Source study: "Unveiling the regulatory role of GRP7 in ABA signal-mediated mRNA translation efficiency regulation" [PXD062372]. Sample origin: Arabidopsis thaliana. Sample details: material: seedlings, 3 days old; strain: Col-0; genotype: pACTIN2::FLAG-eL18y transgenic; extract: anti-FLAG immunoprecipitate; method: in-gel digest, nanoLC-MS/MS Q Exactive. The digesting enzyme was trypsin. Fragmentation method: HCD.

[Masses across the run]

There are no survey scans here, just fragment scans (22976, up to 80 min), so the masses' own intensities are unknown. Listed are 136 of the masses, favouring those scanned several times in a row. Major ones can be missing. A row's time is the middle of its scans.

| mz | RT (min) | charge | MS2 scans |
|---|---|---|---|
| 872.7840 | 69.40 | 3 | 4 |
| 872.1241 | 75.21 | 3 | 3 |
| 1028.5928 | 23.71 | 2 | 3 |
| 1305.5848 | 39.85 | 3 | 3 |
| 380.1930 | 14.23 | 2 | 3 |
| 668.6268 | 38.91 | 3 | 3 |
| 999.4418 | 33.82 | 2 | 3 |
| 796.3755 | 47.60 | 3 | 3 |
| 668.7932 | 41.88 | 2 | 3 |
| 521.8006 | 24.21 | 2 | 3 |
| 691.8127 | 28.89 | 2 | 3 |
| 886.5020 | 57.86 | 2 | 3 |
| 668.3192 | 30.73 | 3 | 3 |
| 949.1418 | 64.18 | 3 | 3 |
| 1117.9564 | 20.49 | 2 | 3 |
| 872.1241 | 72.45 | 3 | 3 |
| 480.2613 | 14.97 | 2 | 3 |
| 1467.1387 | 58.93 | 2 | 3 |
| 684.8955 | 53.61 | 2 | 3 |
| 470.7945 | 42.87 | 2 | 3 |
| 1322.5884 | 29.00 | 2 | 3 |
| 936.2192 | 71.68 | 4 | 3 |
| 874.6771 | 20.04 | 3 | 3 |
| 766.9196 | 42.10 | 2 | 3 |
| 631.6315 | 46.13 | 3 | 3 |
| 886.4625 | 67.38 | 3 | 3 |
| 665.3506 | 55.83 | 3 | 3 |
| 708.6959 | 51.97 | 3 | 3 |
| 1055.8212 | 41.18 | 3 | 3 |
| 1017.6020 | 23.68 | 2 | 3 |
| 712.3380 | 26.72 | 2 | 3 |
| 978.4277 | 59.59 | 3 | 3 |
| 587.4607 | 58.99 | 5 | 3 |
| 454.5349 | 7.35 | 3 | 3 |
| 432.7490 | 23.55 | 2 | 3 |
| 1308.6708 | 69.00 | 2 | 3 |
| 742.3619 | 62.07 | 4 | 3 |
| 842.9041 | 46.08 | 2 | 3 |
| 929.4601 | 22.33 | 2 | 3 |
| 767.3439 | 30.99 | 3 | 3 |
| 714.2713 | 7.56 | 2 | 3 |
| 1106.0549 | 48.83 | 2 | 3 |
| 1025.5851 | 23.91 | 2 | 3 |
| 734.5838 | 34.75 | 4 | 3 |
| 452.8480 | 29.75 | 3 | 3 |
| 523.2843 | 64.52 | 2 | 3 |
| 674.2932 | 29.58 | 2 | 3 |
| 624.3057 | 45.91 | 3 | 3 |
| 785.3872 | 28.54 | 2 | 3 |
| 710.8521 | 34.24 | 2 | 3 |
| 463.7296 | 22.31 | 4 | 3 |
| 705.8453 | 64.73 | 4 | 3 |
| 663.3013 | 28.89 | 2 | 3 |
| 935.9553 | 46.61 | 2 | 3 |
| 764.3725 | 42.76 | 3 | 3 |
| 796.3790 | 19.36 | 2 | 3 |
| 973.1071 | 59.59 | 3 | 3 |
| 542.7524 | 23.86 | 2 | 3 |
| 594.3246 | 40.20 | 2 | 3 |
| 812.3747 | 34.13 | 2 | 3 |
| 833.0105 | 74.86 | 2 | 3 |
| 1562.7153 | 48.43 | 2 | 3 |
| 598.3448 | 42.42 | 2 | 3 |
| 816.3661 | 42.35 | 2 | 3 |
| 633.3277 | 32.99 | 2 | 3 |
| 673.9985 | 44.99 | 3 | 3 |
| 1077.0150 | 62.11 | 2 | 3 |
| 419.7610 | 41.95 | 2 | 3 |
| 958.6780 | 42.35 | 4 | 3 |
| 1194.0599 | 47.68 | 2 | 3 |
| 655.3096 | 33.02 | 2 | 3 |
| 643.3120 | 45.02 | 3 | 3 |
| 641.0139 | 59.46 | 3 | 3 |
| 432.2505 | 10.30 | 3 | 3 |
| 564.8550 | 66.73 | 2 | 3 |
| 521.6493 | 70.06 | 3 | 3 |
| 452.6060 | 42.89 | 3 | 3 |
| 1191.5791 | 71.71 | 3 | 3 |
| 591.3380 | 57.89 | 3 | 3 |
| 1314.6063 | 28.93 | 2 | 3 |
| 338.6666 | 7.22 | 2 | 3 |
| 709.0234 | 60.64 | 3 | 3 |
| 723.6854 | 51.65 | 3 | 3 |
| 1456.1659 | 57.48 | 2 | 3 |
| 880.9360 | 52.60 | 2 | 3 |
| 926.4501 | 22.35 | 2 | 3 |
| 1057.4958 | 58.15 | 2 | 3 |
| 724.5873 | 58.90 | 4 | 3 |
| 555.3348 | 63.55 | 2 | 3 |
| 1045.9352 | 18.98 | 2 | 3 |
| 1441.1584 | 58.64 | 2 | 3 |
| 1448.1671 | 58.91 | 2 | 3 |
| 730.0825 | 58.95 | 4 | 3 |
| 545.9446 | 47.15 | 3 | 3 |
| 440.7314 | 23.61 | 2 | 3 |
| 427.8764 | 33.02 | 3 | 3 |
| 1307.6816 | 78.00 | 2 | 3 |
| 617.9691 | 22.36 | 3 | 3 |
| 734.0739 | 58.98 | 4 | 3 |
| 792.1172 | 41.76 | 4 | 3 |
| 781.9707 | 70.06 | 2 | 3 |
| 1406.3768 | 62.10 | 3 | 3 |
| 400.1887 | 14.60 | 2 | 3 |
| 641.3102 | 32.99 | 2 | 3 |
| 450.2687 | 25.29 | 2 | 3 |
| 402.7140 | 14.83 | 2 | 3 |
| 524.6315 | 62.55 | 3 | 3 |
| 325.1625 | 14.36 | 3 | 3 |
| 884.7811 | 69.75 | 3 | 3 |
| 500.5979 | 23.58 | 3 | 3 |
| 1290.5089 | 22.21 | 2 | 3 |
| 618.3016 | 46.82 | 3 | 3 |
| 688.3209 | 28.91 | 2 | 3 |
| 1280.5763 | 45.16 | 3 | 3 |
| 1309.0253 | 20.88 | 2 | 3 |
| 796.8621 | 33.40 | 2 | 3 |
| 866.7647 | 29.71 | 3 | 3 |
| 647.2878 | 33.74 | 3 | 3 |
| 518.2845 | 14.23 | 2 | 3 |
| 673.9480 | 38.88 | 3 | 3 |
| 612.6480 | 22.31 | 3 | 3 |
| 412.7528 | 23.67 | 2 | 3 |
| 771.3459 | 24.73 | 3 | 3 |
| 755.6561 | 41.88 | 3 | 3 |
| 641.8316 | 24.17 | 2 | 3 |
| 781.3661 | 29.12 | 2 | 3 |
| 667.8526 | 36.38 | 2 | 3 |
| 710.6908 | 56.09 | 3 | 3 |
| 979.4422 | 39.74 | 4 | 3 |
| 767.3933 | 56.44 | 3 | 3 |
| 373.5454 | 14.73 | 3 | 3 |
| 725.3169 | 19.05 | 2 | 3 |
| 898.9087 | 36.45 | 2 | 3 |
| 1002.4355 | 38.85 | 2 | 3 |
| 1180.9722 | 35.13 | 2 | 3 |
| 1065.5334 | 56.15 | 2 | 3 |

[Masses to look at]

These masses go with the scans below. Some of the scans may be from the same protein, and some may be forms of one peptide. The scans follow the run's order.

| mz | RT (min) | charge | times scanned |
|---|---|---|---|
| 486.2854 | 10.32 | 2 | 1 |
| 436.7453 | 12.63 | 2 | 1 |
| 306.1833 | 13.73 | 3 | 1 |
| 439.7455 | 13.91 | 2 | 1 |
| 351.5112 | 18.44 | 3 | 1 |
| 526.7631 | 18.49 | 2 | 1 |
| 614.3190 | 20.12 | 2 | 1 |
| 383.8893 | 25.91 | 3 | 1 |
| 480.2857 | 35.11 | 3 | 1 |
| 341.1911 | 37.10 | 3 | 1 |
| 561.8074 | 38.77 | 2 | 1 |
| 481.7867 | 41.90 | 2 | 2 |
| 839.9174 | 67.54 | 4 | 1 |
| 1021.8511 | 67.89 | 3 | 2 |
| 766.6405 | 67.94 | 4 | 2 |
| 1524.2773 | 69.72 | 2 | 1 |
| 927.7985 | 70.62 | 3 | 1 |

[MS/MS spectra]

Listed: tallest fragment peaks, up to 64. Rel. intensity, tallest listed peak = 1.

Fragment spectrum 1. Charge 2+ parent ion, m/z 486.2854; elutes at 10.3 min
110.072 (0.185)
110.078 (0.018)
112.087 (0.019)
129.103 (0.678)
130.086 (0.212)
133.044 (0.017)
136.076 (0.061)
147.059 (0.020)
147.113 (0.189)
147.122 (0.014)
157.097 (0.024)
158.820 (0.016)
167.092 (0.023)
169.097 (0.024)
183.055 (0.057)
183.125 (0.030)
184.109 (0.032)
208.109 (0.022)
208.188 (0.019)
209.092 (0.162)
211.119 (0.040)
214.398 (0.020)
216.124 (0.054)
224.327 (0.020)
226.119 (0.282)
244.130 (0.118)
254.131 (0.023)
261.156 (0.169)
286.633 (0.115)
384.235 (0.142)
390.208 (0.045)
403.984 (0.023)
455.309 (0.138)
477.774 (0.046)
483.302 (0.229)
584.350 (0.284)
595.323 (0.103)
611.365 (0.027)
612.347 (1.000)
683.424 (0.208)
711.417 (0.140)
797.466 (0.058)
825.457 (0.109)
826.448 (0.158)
Peak assignments:
y1 +K: 147.11
y2 +N: 261.16
b4: 384.24
b5 +V: 483.30
b6 +E: 612.35
b7 +V: 711.42
b8 +N: 825.46
y1-H2O: 129.10
y1-NH3: 130.09
y2-NH3: 244.13
b2-NH3: 211.12
b4-NH3(2+): 184.11
b6-NH3: 595.32
a5: 455.31
a6: 584.35
a7: 683.42
a8: 797.47
precursor-NH3(2+): 477.77
int VG: 157.10
Imm-R-NH3: 112.09
Putative peptide: RAVGVEVNK [high, 99%]

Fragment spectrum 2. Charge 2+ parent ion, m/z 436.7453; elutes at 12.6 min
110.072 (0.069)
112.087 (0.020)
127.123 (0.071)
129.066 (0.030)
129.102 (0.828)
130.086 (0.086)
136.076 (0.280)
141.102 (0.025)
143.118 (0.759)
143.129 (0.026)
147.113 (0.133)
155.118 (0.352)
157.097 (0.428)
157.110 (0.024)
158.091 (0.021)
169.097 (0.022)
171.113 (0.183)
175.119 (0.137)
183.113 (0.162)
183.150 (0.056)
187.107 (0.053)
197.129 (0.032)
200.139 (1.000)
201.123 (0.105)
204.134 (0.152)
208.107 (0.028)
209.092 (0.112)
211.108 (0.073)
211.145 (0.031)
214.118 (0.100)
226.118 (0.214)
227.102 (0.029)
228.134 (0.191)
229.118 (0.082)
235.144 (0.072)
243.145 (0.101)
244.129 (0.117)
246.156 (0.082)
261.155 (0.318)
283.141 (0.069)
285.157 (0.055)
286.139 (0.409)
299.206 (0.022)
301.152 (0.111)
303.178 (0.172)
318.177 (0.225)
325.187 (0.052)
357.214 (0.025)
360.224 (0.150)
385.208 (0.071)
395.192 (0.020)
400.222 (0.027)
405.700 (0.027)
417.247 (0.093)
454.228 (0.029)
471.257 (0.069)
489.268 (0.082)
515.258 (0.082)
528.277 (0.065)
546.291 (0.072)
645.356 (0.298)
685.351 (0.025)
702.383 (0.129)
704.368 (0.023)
Peak assignments:
y1 +K: 147.11
y2 +N: 261.16
y3 +V: 360.22
y4 +E[+57.0215]: 546.29
y5 +V: 645.36
y6 +G: 702.38
b2 +AV: 171.11
b3 +G: 228.13
y1-H2O: 129.10
y1-NH3: 130.09
y2-H2O: 243.15
y2-NH3: 244.13
y4-H2O: 528.28
y6-NH3: 685.35
a2: 143.12
a3: 200.14
int VE[+57.0215]V: 385.21
Putative peptide: AVGVE[+57.0215]VNK [medium, 70%]

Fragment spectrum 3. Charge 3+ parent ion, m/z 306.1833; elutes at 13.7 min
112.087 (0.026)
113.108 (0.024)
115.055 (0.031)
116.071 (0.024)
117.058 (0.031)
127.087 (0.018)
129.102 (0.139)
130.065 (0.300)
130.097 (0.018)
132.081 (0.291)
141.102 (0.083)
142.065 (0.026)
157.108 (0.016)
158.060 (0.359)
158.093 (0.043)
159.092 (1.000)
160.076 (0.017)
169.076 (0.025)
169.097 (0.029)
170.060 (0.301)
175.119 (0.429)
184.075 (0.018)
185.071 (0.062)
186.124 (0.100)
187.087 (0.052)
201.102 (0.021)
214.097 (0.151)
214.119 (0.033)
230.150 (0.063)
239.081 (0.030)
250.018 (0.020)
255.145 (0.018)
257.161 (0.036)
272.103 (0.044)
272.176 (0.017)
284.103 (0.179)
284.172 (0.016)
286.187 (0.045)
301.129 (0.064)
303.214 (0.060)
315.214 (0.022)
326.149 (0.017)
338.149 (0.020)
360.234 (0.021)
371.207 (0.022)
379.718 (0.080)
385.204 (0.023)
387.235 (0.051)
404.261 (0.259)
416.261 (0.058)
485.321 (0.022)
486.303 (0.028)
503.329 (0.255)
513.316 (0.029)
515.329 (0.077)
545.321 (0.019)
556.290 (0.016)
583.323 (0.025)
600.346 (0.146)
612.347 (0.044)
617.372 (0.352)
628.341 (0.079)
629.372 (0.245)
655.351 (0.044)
Peak assignments:
y1 +R: 175.12
y2 +K: 303.21
y3 +T: 404.26
y4 +V: 503.33
y5 +N: 617.37
y1-H2O: 157.11
y1-NH3: 158.09
y2-NH3: 286.19
y3-NH3: 387.24
y4-H2O: 485.32
y4-NH3: 486.30
y5-NH3: 600.35
a2: 272.18
int NV-CO: 186.12
int NV: 214.12
int TK: 230.15
int WN: 301.13
Imm-R-NH3: 112.09
Imm-W: 159.09
Putative peptide: IWNVTKR [high, 99%]

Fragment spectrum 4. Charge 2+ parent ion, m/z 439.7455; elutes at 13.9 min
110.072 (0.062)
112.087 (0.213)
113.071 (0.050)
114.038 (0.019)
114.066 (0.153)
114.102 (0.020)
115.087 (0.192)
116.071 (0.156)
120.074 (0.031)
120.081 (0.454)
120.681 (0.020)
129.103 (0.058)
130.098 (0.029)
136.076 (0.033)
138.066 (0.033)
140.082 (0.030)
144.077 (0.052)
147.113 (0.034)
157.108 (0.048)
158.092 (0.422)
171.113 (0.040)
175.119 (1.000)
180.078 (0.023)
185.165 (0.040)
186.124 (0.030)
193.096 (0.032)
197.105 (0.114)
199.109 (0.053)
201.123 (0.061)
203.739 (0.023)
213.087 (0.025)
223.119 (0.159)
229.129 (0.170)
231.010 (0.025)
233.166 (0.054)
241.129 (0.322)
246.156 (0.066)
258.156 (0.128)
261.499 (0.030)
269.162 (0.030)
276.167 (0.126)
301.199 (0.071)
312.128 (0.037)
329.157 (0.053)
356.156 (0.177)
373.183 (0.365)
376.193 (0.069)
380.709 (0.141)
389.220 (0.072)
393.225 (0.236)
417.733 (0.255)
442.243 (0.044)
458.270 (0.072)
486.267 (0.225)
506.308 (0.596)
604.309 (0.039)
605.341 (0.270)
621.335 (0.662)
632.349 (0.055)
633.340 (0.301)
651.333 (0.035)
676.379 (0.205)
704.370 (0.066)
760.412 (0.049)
Peak assignments:
y1 +R: 175.12
y2 +A: 246.16
y3 +F: 393.23
y4 +L: 506.31
y5 +D: 621.34
y6(2+) +R: 389.22
b2 +TR: 258.16
b3 +D: 373.18
b4 +L: 486.27
b5 +F: 633.34
b6 +A: 704.37
y1-H2O: 157.11
y1-NH3: 158.09
y2-NH3: 229.13
y5-NH3: 604.31
y6-NH3: 760.41
y6-NH3(2+): 380.71
b2-NH3: 241.13
b3-NH3: 356.16
a4: 458.27
a5: 605.34
a6: 676.38
Imm-R-NH3: 112.09
Imm-F: 120.08
Putative peptide: TRDLFAR [high, 99%]

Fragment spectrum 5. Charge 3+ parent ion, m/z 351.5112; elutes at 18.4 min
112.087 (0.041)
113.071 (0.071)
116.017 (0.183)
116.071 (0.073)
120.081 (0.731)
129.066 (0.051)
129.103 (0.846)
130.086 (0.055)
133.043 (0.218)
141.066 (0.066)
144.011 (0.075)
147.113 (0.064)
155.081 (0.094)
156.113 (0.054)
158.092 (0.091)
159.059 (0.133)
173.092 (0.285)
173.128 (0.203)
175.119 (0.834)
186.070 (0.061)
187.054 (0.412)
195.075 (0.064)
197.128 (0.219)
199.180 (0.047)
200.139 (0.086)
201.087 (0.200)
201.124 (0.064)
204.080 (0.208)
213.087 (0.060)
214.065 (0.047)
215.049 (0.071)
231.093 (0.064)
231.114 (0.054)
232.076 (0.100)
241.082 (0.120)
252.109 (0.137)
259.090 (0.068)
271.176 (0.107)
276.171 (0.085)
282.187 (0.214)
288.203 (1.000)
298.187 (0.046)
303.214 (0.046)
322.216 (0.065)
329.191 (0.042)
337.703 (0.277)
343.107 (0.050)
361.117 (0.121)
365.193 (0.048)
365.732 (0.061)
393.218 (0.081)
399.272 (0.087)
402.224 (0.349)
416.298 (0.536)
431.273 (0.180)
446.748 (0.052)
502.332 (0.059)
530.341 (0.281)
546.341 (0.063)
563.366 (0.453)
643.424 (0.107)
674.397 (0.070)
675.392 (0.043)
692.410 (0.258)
Peak assignments:
y1 +R: 175.12
y2 +L: 288.20
y3 +K: 416.30
y4 +F: 563.37
y4(2+): 282.19
y5 +E: 692.41
y7(2+) +AE: 446.75
b2 +C[+57.0215]A: 232.08
b3 +E: 361.12
y1-NH3: 158.09
y2-NH3: 271.18
y3-NH3: 399.27
y3-NH3(2+): 200.14
y4-NH3: 546.34
y5-H2O: 674.40
y5-H2O(2+): 337.70
y6-H2O(2+): 402.22
b2-H2O: 214.07
b3-H2O: 343.11
a1: 133.04
a2: 204.08
int AE-CO: 173.09
int AE: 201.09
int EE-H2O: 241.08
int EE: 259.09
int FK: 276.17
Imm-R-NH3: 112.09
Imm-F: 120.08
Putative peptide: C[+57.0215]AEEFKLR [high, 99%]

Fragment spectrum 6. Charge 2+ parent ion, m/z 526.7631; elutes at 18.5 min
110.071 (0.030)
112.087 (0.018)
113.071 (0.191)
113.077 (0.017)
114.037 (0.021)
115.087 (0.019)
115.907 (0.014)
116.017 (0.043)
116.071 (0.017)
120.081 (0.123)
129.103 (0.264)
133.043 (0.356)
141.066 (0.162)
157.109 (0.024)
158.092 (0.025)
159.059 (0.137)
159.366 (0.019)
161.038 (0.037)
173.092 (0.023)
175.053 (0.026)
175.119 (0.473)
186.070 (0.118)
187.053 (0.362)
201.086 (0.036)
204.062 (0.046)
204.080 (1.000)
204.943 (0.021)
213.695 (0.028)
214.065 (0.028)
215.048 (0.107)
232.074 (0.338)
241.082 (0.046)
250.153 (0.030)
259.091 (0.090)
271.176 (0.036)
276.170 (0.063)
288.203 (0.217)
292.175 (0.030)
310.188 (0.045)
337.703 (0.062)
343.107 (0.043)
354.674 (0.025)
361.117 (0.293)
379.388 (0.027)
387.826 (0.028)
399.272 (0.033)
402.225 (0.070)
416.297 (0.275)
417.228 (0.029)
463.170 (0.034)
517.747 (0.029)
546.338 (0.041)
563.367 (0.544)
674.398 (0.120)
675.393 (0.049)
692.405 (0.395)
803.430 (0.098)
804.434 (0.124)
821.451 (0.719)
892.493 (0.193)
Same neutral mass as scan 5, in a different charge state and at about the same time. Shared peaks include scan 5's b2, b3, y1, y2, y3, y4 and y5.
Peak assignments:
y1 +R: 175.12
y2 +L: 288.20
y3 +K: 416.30
y4 +F: 563.37
y5 +E: 692.41
y6 +E: 821.45
y7 +A: 892.49
b2 +C[+57.0215]A: 232.07
b3 +E: 361.12
y1-H2O: 157.11
y1-NH3: 158.09
y2-NH3: 271.18
y3-NH3: 399.27
y4-NH3: 546.34
y5-H2O: 674.40
y5-H2O(2+): 337.70
y6-H2O: 803.43
y6-NH3: 804.43
y6-H2O(2+): 402.23
b2-H2O: 214.07
b3-H2O: 343.11
a1: 133.04
a2: 204.08
int AE-CO: 173.09
int AE: 201.09
int EE-H2O: 241.08
int EE: 259.09
int FK: 276.17
Imm-R-NH3: 112.09
Imm-F: 120.08
Putative peptide: C[+57.0215]AEEFKLR [high, 99%]

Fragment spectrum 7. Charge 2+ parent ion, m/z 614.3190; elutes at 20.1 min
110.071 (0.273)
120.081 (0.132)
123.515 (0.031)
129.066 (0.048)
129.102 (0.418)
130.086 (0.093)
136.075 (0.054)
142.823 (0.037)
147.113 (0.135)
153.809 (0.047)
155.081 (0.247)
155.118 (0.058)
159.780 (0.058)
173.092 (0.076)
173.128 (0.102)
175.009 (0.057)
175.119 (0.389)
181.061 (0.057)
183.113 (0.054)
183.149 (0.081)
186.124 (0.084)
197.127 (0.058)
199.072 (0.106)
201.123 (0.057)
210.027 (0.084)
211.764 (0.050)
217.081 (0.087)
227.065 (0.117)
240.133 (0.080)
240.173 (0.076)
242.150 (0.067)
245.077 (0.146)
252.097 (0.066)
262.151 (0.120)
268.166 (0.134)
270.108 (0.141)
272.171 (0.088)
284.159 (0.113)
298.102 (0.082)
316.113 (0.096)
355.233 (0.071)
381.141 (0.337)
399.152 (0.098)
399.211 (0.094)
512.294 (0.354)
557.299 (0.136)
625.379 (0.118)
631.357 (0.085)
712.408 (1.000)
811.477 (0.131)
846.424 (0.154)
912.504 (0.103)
Peak assignments:
y1 +R: 175.12
y2 +S: 262.15
y3 +H: 399.21
y4 +I: 512.29
y5 +I: 625.38
y6 +S: 712.41
y7 +V: 811.48
b2 +ED: 245.08
b3 +A: 316.11
b2-H2O: 227.07
b3-H2O: 298.10
b4-H2O: 399.15
a2: 217.08
int AT-H2O: 155.08
int AT: 173.09
int TV-CO: 173.13
int TV-H2O: 183.11
int TV: 201.12
Imm-H: 110.07
Putative peptide: EDATVSIIHSR [high, 99%]

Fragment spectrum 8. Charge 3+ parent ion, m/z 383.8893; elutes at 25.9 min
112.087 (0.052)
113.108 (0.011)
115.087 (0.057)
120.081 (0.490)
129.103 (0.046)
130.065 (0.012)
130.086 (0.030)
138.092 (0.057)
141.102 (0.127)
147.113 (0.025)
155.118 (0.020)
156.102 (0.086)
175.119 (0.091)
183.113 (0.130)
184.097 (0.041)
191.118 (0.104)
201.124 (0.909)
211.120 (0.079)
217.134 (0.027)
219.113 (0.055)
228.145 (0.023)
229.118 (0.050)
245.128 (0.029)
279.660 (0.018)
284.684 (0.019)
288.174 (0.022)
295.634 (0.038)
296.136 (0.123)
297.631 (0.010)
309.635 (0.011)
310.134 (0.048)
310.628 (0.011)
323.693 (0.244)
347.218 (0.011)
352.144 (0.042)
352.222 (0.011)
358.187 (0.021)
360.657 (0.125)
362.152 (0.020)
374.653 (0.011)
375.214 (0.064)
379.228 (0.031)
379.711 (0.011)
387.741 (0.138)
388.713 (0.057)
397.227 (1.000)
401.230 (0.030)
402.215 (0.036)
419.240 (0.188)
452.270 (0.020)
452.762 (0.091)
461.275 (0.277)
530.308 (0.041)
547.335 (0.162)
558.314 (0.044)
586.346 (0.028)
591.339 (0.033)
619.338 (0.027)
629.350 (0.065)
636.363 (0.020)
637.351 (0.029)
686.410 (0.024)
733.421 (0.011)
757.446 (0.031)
Peak assignments:
y1 +K: 147.11
y4 +PFR: 547.34
y5(2+) +R: 352.22
y6(2+) +A: 387.74
y7(2+) +F: 461.28
b2 +DL: 229.12
y1-H2O: 129.10
y1-NH3: 130.09
y3-NH3(2+): 217.13
y4-NH3: 530.31
y5-NH3: 686.41
y6-NH3: 757.45
y6-NH3(2+): 379.23
y7-NH3(2+): 452.76
a2: 201.12
int FA-CO: 191.12
int FA: 219.11
int AR: 228.15
int PF: 245.13
int FAR: 375.21
int RPF: 401.23
Imm-R-NH3: 112.09
Imm-F: 120.08
Putative peptide: DLFARPFRK [high, 99%]

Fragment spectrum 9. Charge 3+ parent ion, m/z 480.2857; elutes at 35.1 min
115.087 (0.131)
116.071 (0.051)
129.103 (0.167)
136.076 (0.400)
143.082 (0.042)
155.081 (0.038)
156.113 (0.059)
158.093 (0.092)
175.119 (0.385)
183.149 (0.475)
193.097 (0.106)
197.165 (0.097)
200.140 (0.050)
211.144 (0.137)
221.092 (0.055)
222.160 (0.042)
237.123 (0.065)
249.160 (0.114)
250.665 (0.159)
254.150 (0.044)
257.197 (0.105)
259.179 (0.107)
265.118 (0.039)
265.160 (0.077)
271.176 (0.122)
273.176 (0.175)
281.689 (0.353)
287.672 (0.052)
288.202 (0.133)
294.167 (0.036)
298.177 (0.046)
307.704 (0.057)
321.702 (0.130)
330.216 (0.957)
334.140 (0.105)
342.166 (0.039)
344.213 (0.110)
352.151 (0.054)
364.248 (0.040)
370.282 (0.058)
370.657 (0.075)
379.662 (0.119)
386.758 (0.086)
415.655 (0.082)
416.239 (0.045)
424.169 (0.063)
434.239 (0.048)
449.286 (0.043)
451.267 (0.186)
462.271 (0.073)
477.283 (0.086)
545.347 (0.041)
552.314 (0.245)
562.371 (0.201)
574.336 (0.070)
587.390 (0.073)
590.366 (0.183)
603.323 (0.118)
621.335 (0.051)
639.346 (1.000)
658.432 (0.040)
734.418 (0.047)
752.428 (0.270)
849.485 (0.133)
Peak assignments:
y1 +R: 175.12
y2 +L: 288.20
y3 +Y: 451.27
y4 +T: 552.31
y5 +S: 639.35
y6 +L: 752.43
y7 +P: 849.49
b2 +KK: 257.20
b2(2+): 129.10
b4 +GY: 477.28
b5 +I: 590.37
b6(2+) +P: 344.21
y1-NH3: 158.09
y2-NH3: 271.18
y3-NH3: 434.24
y5-H2O: 621.34
y6-H2O: 734.42
y7-H2O(2+): 416.24
a4: 449.29
a5: 562.37
int IP-CO: 183.15
int GY-CO: 193.10
int IP: 211.14
int GY: 221.09
int TY-CO: 237.12
int TY: 265.12
int PLS: 298.18
int STY-H2O: 334.14
int STY: 352.15
int KGYI: 462.27
Imm-Y: 136.08
Putative peptide: KKGYIPLSTYLR [high, 99%]

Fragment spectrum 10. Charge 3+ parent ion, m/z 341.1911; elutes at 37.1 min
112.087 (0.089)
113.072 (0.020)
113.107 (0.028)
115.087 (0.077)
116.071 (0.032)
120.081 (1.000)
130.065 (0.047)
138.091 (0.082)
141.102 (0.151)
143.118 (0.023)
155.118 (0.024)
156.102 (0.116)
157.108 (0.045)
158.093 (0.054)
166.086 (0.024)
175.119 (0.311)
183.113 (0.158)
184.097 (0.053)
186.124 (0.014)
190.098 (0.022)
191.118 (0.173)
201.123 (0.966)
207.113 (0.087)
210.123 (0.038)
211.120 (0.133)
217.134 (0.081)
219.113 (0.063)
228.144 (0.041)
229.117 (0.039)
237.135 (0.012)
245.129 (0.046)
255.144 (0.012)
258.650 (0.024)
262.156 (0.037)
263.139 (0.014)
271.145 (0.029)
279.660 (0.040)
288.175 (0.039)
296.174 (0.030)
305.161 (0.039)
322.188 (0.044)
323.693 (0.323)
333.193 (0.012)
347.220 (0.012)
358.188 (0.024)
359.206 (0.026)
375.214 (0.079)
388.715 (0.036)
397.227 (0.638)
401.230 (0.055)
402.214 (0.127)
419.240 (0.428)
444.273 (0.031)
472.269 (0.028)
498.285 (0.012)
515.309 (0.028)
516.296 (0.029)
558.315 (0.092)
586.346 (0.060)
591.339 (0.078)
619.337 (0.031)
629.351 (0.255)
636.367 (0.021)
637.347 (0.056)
Against scan 8, the neutral mass is about 128.09 Da lighter. Shared peaks include scan 8's b2. Moved by the same mass, divided by the ion's charge: that scan's y4 to 419.24 (y3 here), y5(2+) to 288.18 (y4(2+) here), y6(2+) to 323.69 (y5(2+) here), y7(2+) to 397.23 (y6(2+) here).
Peak assignments:
y1 +R: 175.12
y2 +F: 322.19
y3 +P: 419.24
y3(2+): 210.12
y4(2+) +R: 288.18
y5(2+) +A: 323.69
y6(2+) +F: 397.23
b2 +DL: 229.12
y1-H2O: 157.11
y1-NH3: 158.09
y2-NH3: 305.16
y3-H2O: 401.23
y3-NH3: 402.21
y4-NH3: 558.32
y4-NH3(2+): 279.66
y5-NH3: 629.35
y6-NH3(2+): 388.72
a2: 201.12
int FA-CO: 191.12
int PF-CO: 217.13
int FA: 219.11
int AR: 228.14
int PF: 245.13
int FAR: 375.21
int FARP: 472.27
Imm-R-NH3: 112.09
Imm-F: 120.08
Putative peptide: DLFARPFR [high, 99%]

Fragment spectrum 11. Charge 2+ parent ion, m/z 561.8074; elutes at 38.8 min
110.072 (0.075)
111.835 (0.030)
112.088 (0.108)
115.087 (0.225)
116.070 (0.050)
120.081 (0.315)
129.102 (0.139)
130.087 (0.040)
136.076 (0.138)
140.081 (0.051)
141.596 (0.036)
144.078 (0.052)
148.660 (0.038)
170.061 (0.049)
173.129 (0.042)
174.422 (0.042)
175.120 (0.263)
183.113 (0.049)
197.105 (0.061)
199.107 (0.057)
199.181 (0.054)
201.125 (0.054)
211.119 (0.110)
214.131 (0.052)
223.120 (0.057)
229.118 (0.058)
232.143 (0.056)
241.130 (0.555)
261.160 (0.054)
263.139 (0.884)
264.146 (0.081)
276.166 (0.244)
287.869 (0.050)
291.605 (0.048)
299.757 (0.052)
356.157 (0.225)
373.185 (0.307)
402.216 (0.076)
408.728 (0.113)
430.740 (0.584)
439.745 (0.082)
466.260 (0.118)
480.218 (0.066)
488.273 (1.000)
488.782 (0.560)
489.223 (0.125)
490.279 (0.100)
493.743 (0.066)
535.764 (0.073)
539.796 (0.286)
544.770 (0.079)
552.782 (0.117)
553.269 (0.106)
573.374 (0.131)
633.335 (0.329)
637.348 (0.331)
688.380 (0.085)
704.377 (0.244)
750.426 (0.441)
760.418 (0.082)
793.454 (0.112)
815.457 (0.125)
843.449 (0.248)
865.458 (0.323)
Relative to scan 4, the neutral mass is about 244.12 Da heavier. Recurring here: scan 4's b3, b5 and b6. Moved by the same mass: that scan's y2 to 490.28 (y4 here), y3 to 637.35 (y5 here), y4 to 750.43 (y6 here), y5 to 865.46 (y7 here).
Peak assignments:
y2 +PF: 263.14
y4 +AR: 490.28
y5 +F: 637.35
y6 +L: 750.43
y7 +D: 865.46
b3 +TRD: 373.19
b5 +LF: 633.34
b6 +A: 704.38
b7(2+) +R: 430.74
y3-NH3: 402.22
b2-NH3: 241.13
b3-NH3: 356.16
b7-NH3: 843.45
int DL-CO: 201.13
int DL: 229.12
int LF: 261.16
Imm-R-NH3: 112.09
Imm-F: 120.08
Putative peptide: TRDLFARPF [high, 99%]

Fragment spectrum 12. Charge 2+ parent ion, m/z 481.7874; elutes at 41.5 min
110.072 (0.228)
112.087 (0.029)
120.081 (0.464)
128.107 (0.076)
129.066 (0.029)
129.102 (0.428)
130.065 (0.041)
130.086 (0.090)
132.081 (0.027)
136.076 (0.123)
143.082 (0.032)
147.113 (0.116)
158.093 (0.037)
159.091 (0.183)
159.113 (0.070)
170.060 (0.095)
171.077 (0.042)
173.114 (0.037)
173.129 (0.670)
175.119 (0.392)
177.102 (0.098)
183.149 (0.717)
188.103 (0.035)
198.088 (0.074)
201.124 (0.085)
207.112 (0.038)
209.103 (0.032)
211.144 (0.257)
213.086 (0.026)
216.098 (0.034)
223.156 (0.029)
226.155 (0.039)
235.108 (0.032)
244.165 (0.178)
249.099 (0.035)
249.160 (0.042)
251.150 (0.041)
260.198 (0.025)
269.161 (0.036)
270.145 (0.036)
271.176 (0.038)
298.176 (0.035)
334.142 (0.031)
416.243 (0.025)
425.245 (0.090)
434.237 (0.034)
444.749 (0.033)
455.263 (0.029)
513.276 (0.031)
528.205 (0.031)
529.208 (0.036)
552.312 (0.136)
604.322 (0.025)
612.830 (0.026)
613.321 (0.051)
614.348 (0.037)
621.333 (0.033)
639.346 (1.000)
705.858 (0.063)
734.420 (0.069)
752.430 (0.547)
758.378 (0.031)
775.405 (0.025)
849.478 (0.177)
Against scan 9, the neutral mass is about 476.28 Da lighter. Shared peaks include that scan's y1, y4, y5, y6 and y7.
Peak assignments:
y1 +R: 175.12
y4 +TYL: 552.31
y5 +S: 639.35
y6 +L: 752.43
y7 +P: 849.48
y7(2+): 425.25
b2 +IP: 211.14
y1-NH3: 158.09
y2-NH3: 271.18
y3-NH3: 434.24
y5-H2O: 621.33
y6-H2O: 734.42
y7-H2O(2+): 416.24
a2: 183.15
int LS-CO: 173.13
int LS: 201.12
int PLS: 298.18
Imm-R-NH3: 112.09
Imm-Y: 136.08
Putative peptide: IPLSTYLR [high, 99%]

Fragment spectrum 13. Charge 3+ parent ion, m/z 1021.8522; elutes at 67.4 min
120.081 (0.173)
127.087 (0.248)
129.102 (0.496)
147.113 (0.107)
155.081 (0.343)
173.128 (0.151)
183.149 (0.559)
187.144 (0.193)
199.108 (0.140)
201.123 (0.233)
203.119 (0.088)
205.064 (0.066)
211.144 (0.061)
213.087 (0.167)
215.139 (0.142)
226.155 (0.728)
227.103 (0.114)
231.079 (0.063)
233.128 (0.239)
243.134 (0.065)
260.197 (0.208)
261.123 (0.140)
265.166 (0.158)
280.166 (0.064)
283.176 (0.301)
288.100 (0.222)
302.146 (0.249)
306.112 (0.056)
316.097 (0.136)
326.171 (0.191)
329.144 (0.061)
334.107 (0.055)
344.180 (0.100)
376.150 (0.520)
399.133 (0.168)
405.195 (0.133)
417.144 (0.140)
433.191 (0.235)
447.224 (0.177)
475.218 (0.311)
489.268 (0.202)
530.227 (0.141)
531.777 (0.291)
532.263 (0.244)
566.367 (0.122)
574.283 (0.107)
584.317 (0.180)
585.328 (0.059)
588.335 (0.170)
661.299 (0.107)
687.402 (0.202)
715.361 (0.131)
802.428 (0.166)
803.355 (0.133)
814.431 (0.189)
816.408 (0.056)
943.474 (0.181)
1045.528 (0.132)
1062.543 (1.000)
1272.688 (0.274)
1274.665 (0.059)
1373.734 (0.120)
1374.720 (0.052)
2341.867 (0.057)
Peak assignments:
y1 +K: 147.11
y2 +L: 260.20
y4 +ND: 489.27
y5 +V: 588.34
y6 +V: 687.40
y7 +D: 802.43
y9 +PY: 1062.54
y9(2+): 531.78
y11 +PI: 1272.69
y12 +T: 1373.73
b2 +GP: 155.08
b3 +K: 283.18
b6 +PGF: 584.32
b7 +M: 715.36
b8 +V: 814.43
b9 +E: 943.47
y1-H2O: 129.10
y9-NH3: 1045.53
b3-H2O: 265.17
a2: 127.09
int GM[+15.9949]T-H2O: 288.10
int GM[+15.9949]T: 306.11
int EGM[+15.9949]-H2O: 316.10
int TLE-H2O: 326.17
int VND: 329.14
int EGM[+15.9949]: 334.11
int TLE: 344.18
int PYD: 376.15
int PGFM: 433.19
int PYDV: 475.22
int PGFMV: 532.26
int PYDVV: 574.28
int PGFMVE: 661.30
Imm-F: 120.08
Putative peptide: GPKPGFMVEGM[+15.9949]TLETVTPIPYDVVNDLK [high, 99%]

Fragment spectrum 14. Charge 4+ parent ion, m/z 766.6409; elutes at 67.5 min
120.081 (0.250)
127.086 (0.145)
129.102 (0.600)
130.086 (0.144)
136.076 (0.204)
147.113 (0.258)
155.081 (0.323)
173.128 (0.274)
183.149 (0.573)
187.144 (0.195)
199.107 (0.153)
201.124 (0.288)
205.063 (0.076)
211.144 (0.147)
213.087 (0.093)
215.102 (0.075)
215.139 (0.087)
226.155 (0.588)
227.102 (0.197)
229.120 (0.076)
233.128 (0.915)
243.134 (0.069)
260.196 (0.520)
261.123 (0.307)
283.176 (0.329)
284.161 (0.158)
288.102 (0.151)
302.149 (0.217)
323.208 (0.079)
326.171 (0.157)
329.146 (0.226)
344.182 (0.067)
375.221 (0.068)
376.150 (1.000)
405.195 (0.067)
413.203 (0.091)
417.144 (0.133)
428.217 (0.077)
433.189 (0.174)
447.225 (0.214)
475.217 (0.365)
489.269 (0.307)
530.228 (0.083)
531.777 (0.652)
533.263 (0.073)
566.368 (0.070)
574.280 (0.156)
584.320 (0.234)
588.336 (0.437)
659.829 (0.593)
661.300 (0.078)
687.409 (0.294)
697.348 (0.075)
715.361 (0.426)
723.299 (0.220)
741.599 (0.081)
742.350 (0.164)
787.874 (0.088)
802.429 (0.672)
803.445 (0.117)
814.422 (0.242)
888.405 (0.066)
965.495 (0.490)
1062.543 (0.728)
The same neutral mass as scan 13, in a different charge state and at about the same time. The peaks in common include scan 13's y1, y2, y4, y5, y6, y7, y9 and y9(2+).
Peak assignments:
y1 +K: 147.11
y2 +L: 260.20
y3 +D: 375.22
y4 +N: 489.27
y5 +V: 588.34
y6 +V: 687.41
y7 +D: 802.43
y8 +Y: 965.50
y9 +P: 1062.54
y9(2+): 531.78
b2 +GP: 155.08
b3 +K: 283.18
b6 +PGF: 584.32
b7 +M: 715.36
b8 +V: 814.42
y1-H2O: 129.10
y1-NH3: 130.09
b7-H2O: 697.35
b15-NH3(2+): 787.87
a2: 127.09
int TV-CO: 173.13
int PI-CO: 183.15
int TL-CO: 187.14
int TP: 199.11
int TV: 201.12
int GM[+15.9949]: 205.06
int PI: 211.14
int DV: 215.10
int TL: 215.14
int PK: 226.16
int VE: 229.12
int PY-CO: 233.13
int LE: 243.13
int PY: 261.12
int PGF: 302.15
int PKP: 323.21
int TLE-H2O: 326.17
int VND: 329.15
int TLE: 344.18
int PYD: 376.15
int DVVN: 428.22
int PGFM: 433.19
int PYDV: 475.22
int PGFMVE: 661.30
Imm-F: 120.08
Imm-Y: 136.08
Putative peptide: GPKPGFMVEGM[+15.9949]TLETVTPIPYDVVNDLK [high, 99%]

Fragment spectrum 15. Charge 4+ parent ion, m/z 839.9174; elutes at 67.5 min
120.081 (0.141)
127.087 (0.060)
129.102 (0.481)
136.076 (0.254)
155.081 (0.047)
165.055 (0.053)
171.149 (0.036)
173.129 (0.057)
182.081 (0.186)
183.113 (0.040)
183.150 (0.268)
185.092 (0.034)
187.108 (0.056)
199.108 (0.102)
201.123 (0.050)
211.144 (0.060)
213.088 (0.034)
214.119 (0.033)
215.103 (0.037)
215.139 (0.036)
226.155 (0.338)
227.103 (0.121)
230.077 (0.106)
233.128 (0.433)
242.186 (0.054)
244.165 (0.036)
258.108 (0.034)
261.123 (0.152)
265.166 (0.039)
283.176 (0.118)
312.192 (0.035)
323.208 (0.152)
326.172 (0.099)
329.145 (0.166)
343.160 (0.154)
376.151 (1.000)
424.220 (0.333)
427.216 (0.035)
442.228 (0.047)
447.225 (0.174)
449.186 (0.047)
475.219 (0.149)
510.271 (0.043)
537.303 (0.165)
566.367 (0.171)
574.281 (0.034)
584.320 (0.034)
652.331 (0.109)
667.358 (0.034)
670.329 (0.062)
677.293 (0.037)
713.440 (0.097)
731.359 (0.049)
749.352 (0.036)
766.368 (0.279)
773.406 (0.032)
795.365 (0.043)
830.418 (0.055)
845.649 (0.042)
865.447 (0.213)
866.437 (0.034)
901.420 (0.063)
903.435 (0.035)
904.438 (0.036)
Against scan 13, this peptide measures about 293.11 Da heavier. The peaks in common include that scan's b2, b3 and b6.
Peak assignments:
y1 +Y: 182.08
y4 +KGG: 424.22
y5 +L: 537.30
y6 +D: 652.33
y7 +N: 766.37
y8 +V: 865.45
y12(2+): 670.33
b2 +GP: 155.08
b3 +K: 283.18
b6 +PGF: 584.32
b7 +M[+15.9949]: 731.36
b8 +V: 830.42
b17(2+): 904.44
y7-NH3: 749.35
b3-H2O: 265.17
b7-CH4SO: 667.36
b15-H2O(2+): 795.37
a2: 127.09
int TPI: 312.19
int PKP: 323.21
int VND: 329.15
int NDL: 343.16
int PYD: 376.15
int VNDL: 442.23
int PGFM[+15.9949]: 449.19
int PYDV: 475.22
int PGFM[+15.9949]VE: 677.29
Imm-F: 120.08
Imm-Y: 136.08
Putative peptide: GPKPGFM[+15.9949]VEGM[+15.9949]TLETVTPIPYDVVNDLKGGY [fairly high, 90%]

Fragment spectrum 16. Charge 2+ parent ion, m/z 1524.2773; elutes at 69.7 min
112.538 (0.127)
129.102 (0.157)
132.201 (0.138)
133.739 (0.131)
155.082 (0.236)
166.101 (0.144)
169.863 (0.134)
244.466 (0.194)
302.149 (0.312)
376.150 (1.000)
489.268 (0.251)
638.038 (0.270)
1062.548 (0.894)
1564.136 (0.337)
Compared with scan 14, this peptide measures about 15.99 Da lighter. Recurring here: that scan's b2, y4 and y9.
Peak assignments:
y4: 489.27
y9: 1062.55
b2 +GP: 155.08
y1-H2O: 129.10
int PGF: 302.15
int PYD: 376.15
Putative peptide: GPKPGFMVEGMTLETVTPIPYDVVNDLK [low, 60%]

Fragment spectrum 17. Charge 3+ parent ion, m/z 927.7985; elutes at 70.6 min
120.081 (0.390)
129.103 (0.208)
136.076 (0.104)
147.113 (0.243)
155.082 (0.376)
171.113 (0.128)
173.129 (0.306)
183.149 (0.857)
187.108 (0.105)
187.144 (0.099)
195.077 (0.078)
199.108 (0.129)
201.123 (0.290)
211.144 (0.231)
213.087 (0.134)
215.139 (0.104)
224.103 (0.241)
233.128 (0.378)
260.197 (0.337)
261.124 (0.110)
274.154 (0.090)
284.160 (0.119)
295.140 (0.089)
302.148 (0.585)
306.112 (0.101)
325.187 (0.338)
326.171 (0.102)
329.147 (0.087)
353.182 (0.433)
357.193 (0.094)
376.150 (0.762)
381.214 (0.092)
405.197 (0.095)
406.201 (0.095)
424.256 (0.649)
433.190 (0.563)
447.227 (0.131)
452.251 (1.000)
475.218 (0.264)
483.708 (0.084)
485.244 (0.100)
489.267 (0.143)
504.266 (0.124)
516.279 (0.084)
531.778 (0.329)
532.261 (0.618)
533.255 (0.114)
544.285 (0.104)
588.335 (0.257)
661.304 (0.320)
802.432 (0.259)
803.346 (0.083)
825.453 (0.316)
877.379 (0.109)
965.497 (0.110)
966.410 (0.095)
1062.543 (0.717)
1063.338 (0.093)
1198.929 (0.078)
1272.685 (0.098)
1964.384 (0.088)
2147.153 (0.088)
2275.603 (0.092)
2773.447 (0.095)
Against scan 14, this peptide measures about 282.16 Da lighter. Recurring here: scan 14's y1, y2, y4, y5, y7, y8, y9 and y9(2+). Moved by the same mass: scan 14's b7 to 433.19 (b4 here), b8 to 532.26 (b5 here).
Peak assignments:
y1 +K: 147.11
y2 +L: 260.20
y4 +ND: 489.27
y5 +V: 588.34
y7 +DV: 802.43
y8 +Y: 965.50
y9 +P: 1062.54
y9(2+): 531.78
y11 +PI: 1272.69
b2 +PG: 155.08
b3 +F: 302.15
b4 +M: 433.19
b5 +V: 532.26
b6 +E: 661.30
b9 +GM[+15.9949]T: 966.41
y1-H2O: 129.10
a3: 274.15
a4: 405.20
a5: 504.27
int GM[+15.9949]T: 306.11
int VND: 329.15
int PYD: 376.15
int PYDV: 475.22
Imm-F: 120.08
Imm-Y: 136.08
Putative peptide: PGFMVEGM[+15.9949]TLETVTPIPYDVVNDLK [high, 99%]

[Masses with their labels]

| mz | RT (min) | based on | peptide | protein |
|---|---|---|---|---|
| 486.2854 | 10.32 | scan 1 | RAVGVEVNK | RPL21A (or a close relative) |
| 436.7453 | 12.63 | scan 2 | AVGVE[+57.0215]VNK (uncertain) | RPL21A (or a close relative), if the peptide is right |
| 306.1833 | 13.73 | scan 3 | IWNVTKR | RPL21A (or a close relative) |
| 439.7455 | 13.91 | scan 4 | TRDLFAR | RPL21A (or a close relative) |
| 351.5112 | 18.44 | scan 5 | C[+57.0215]AEEFKLR | RPL21A (or a close relative) |
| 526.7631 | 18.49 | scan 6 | C[+57.0215]AEEFKLR | RPL21A (or a close relative) |
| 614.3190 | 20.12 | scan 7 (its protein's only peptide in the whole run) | EDATVSIIHSR | FOLD3 (or a close relative) (rests on one peptide) |
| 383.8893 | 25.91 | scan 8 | DLFARPFRK | RPL21A (or a close relative) |
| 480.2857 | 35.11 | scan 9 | KKGYIPLSTYLR | RPL21A (or a close relative) |
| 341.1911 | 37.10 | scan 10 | DLFARPFR | RPL21A (or a close relative) |
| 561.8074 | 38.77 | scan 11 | TRDLFARPF | RPL21A (or a close relative) |
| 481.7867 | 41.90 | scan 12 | IPLSTYLR | RPL21A (or a close relative) |
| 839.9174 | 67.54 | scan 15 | GPKPGFM[+15.9949]VEGM[+15.9949]TLETVTPIPYDVVNDLKGGY | RPL21A (or a close relative) |
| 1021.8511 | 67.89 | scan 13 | GPKPGFMVEGM[+15.9949]TLETVTPIPYDVVNDLK | RPL21A (or a close relative) |
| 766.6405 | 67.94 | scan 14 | GPKPGFMVEGM[+15.9949]TLETVTPIPYDVVNDLK | RPL21A (or a close relative) |
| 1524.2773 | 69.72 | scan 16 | GPKPGFMVEGMTLETVTPIPYDVVNDLK (uncertain) | RPL21A (or a close relative), if the peptide is right |
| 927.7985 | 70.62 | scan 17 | PGFMVEGM[+15.9949]TLETVTPIPYDVVNDLK | RPL21A (or a close relative) |

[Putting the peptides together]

- Scans 1, 3, 4, 5, 6, 8, 9, 10, 11, 12, 13, 14, 15 and 17: 12 peptides of Large ribosomal subunit protein eL21z/eL21y (RPL21A, Q43291). These scans cover residues 11-32, 64-78, 101-108 and 134-164 of its 164 residues. Each could also come from a close relative. Scans 2 and 16 may belong here too.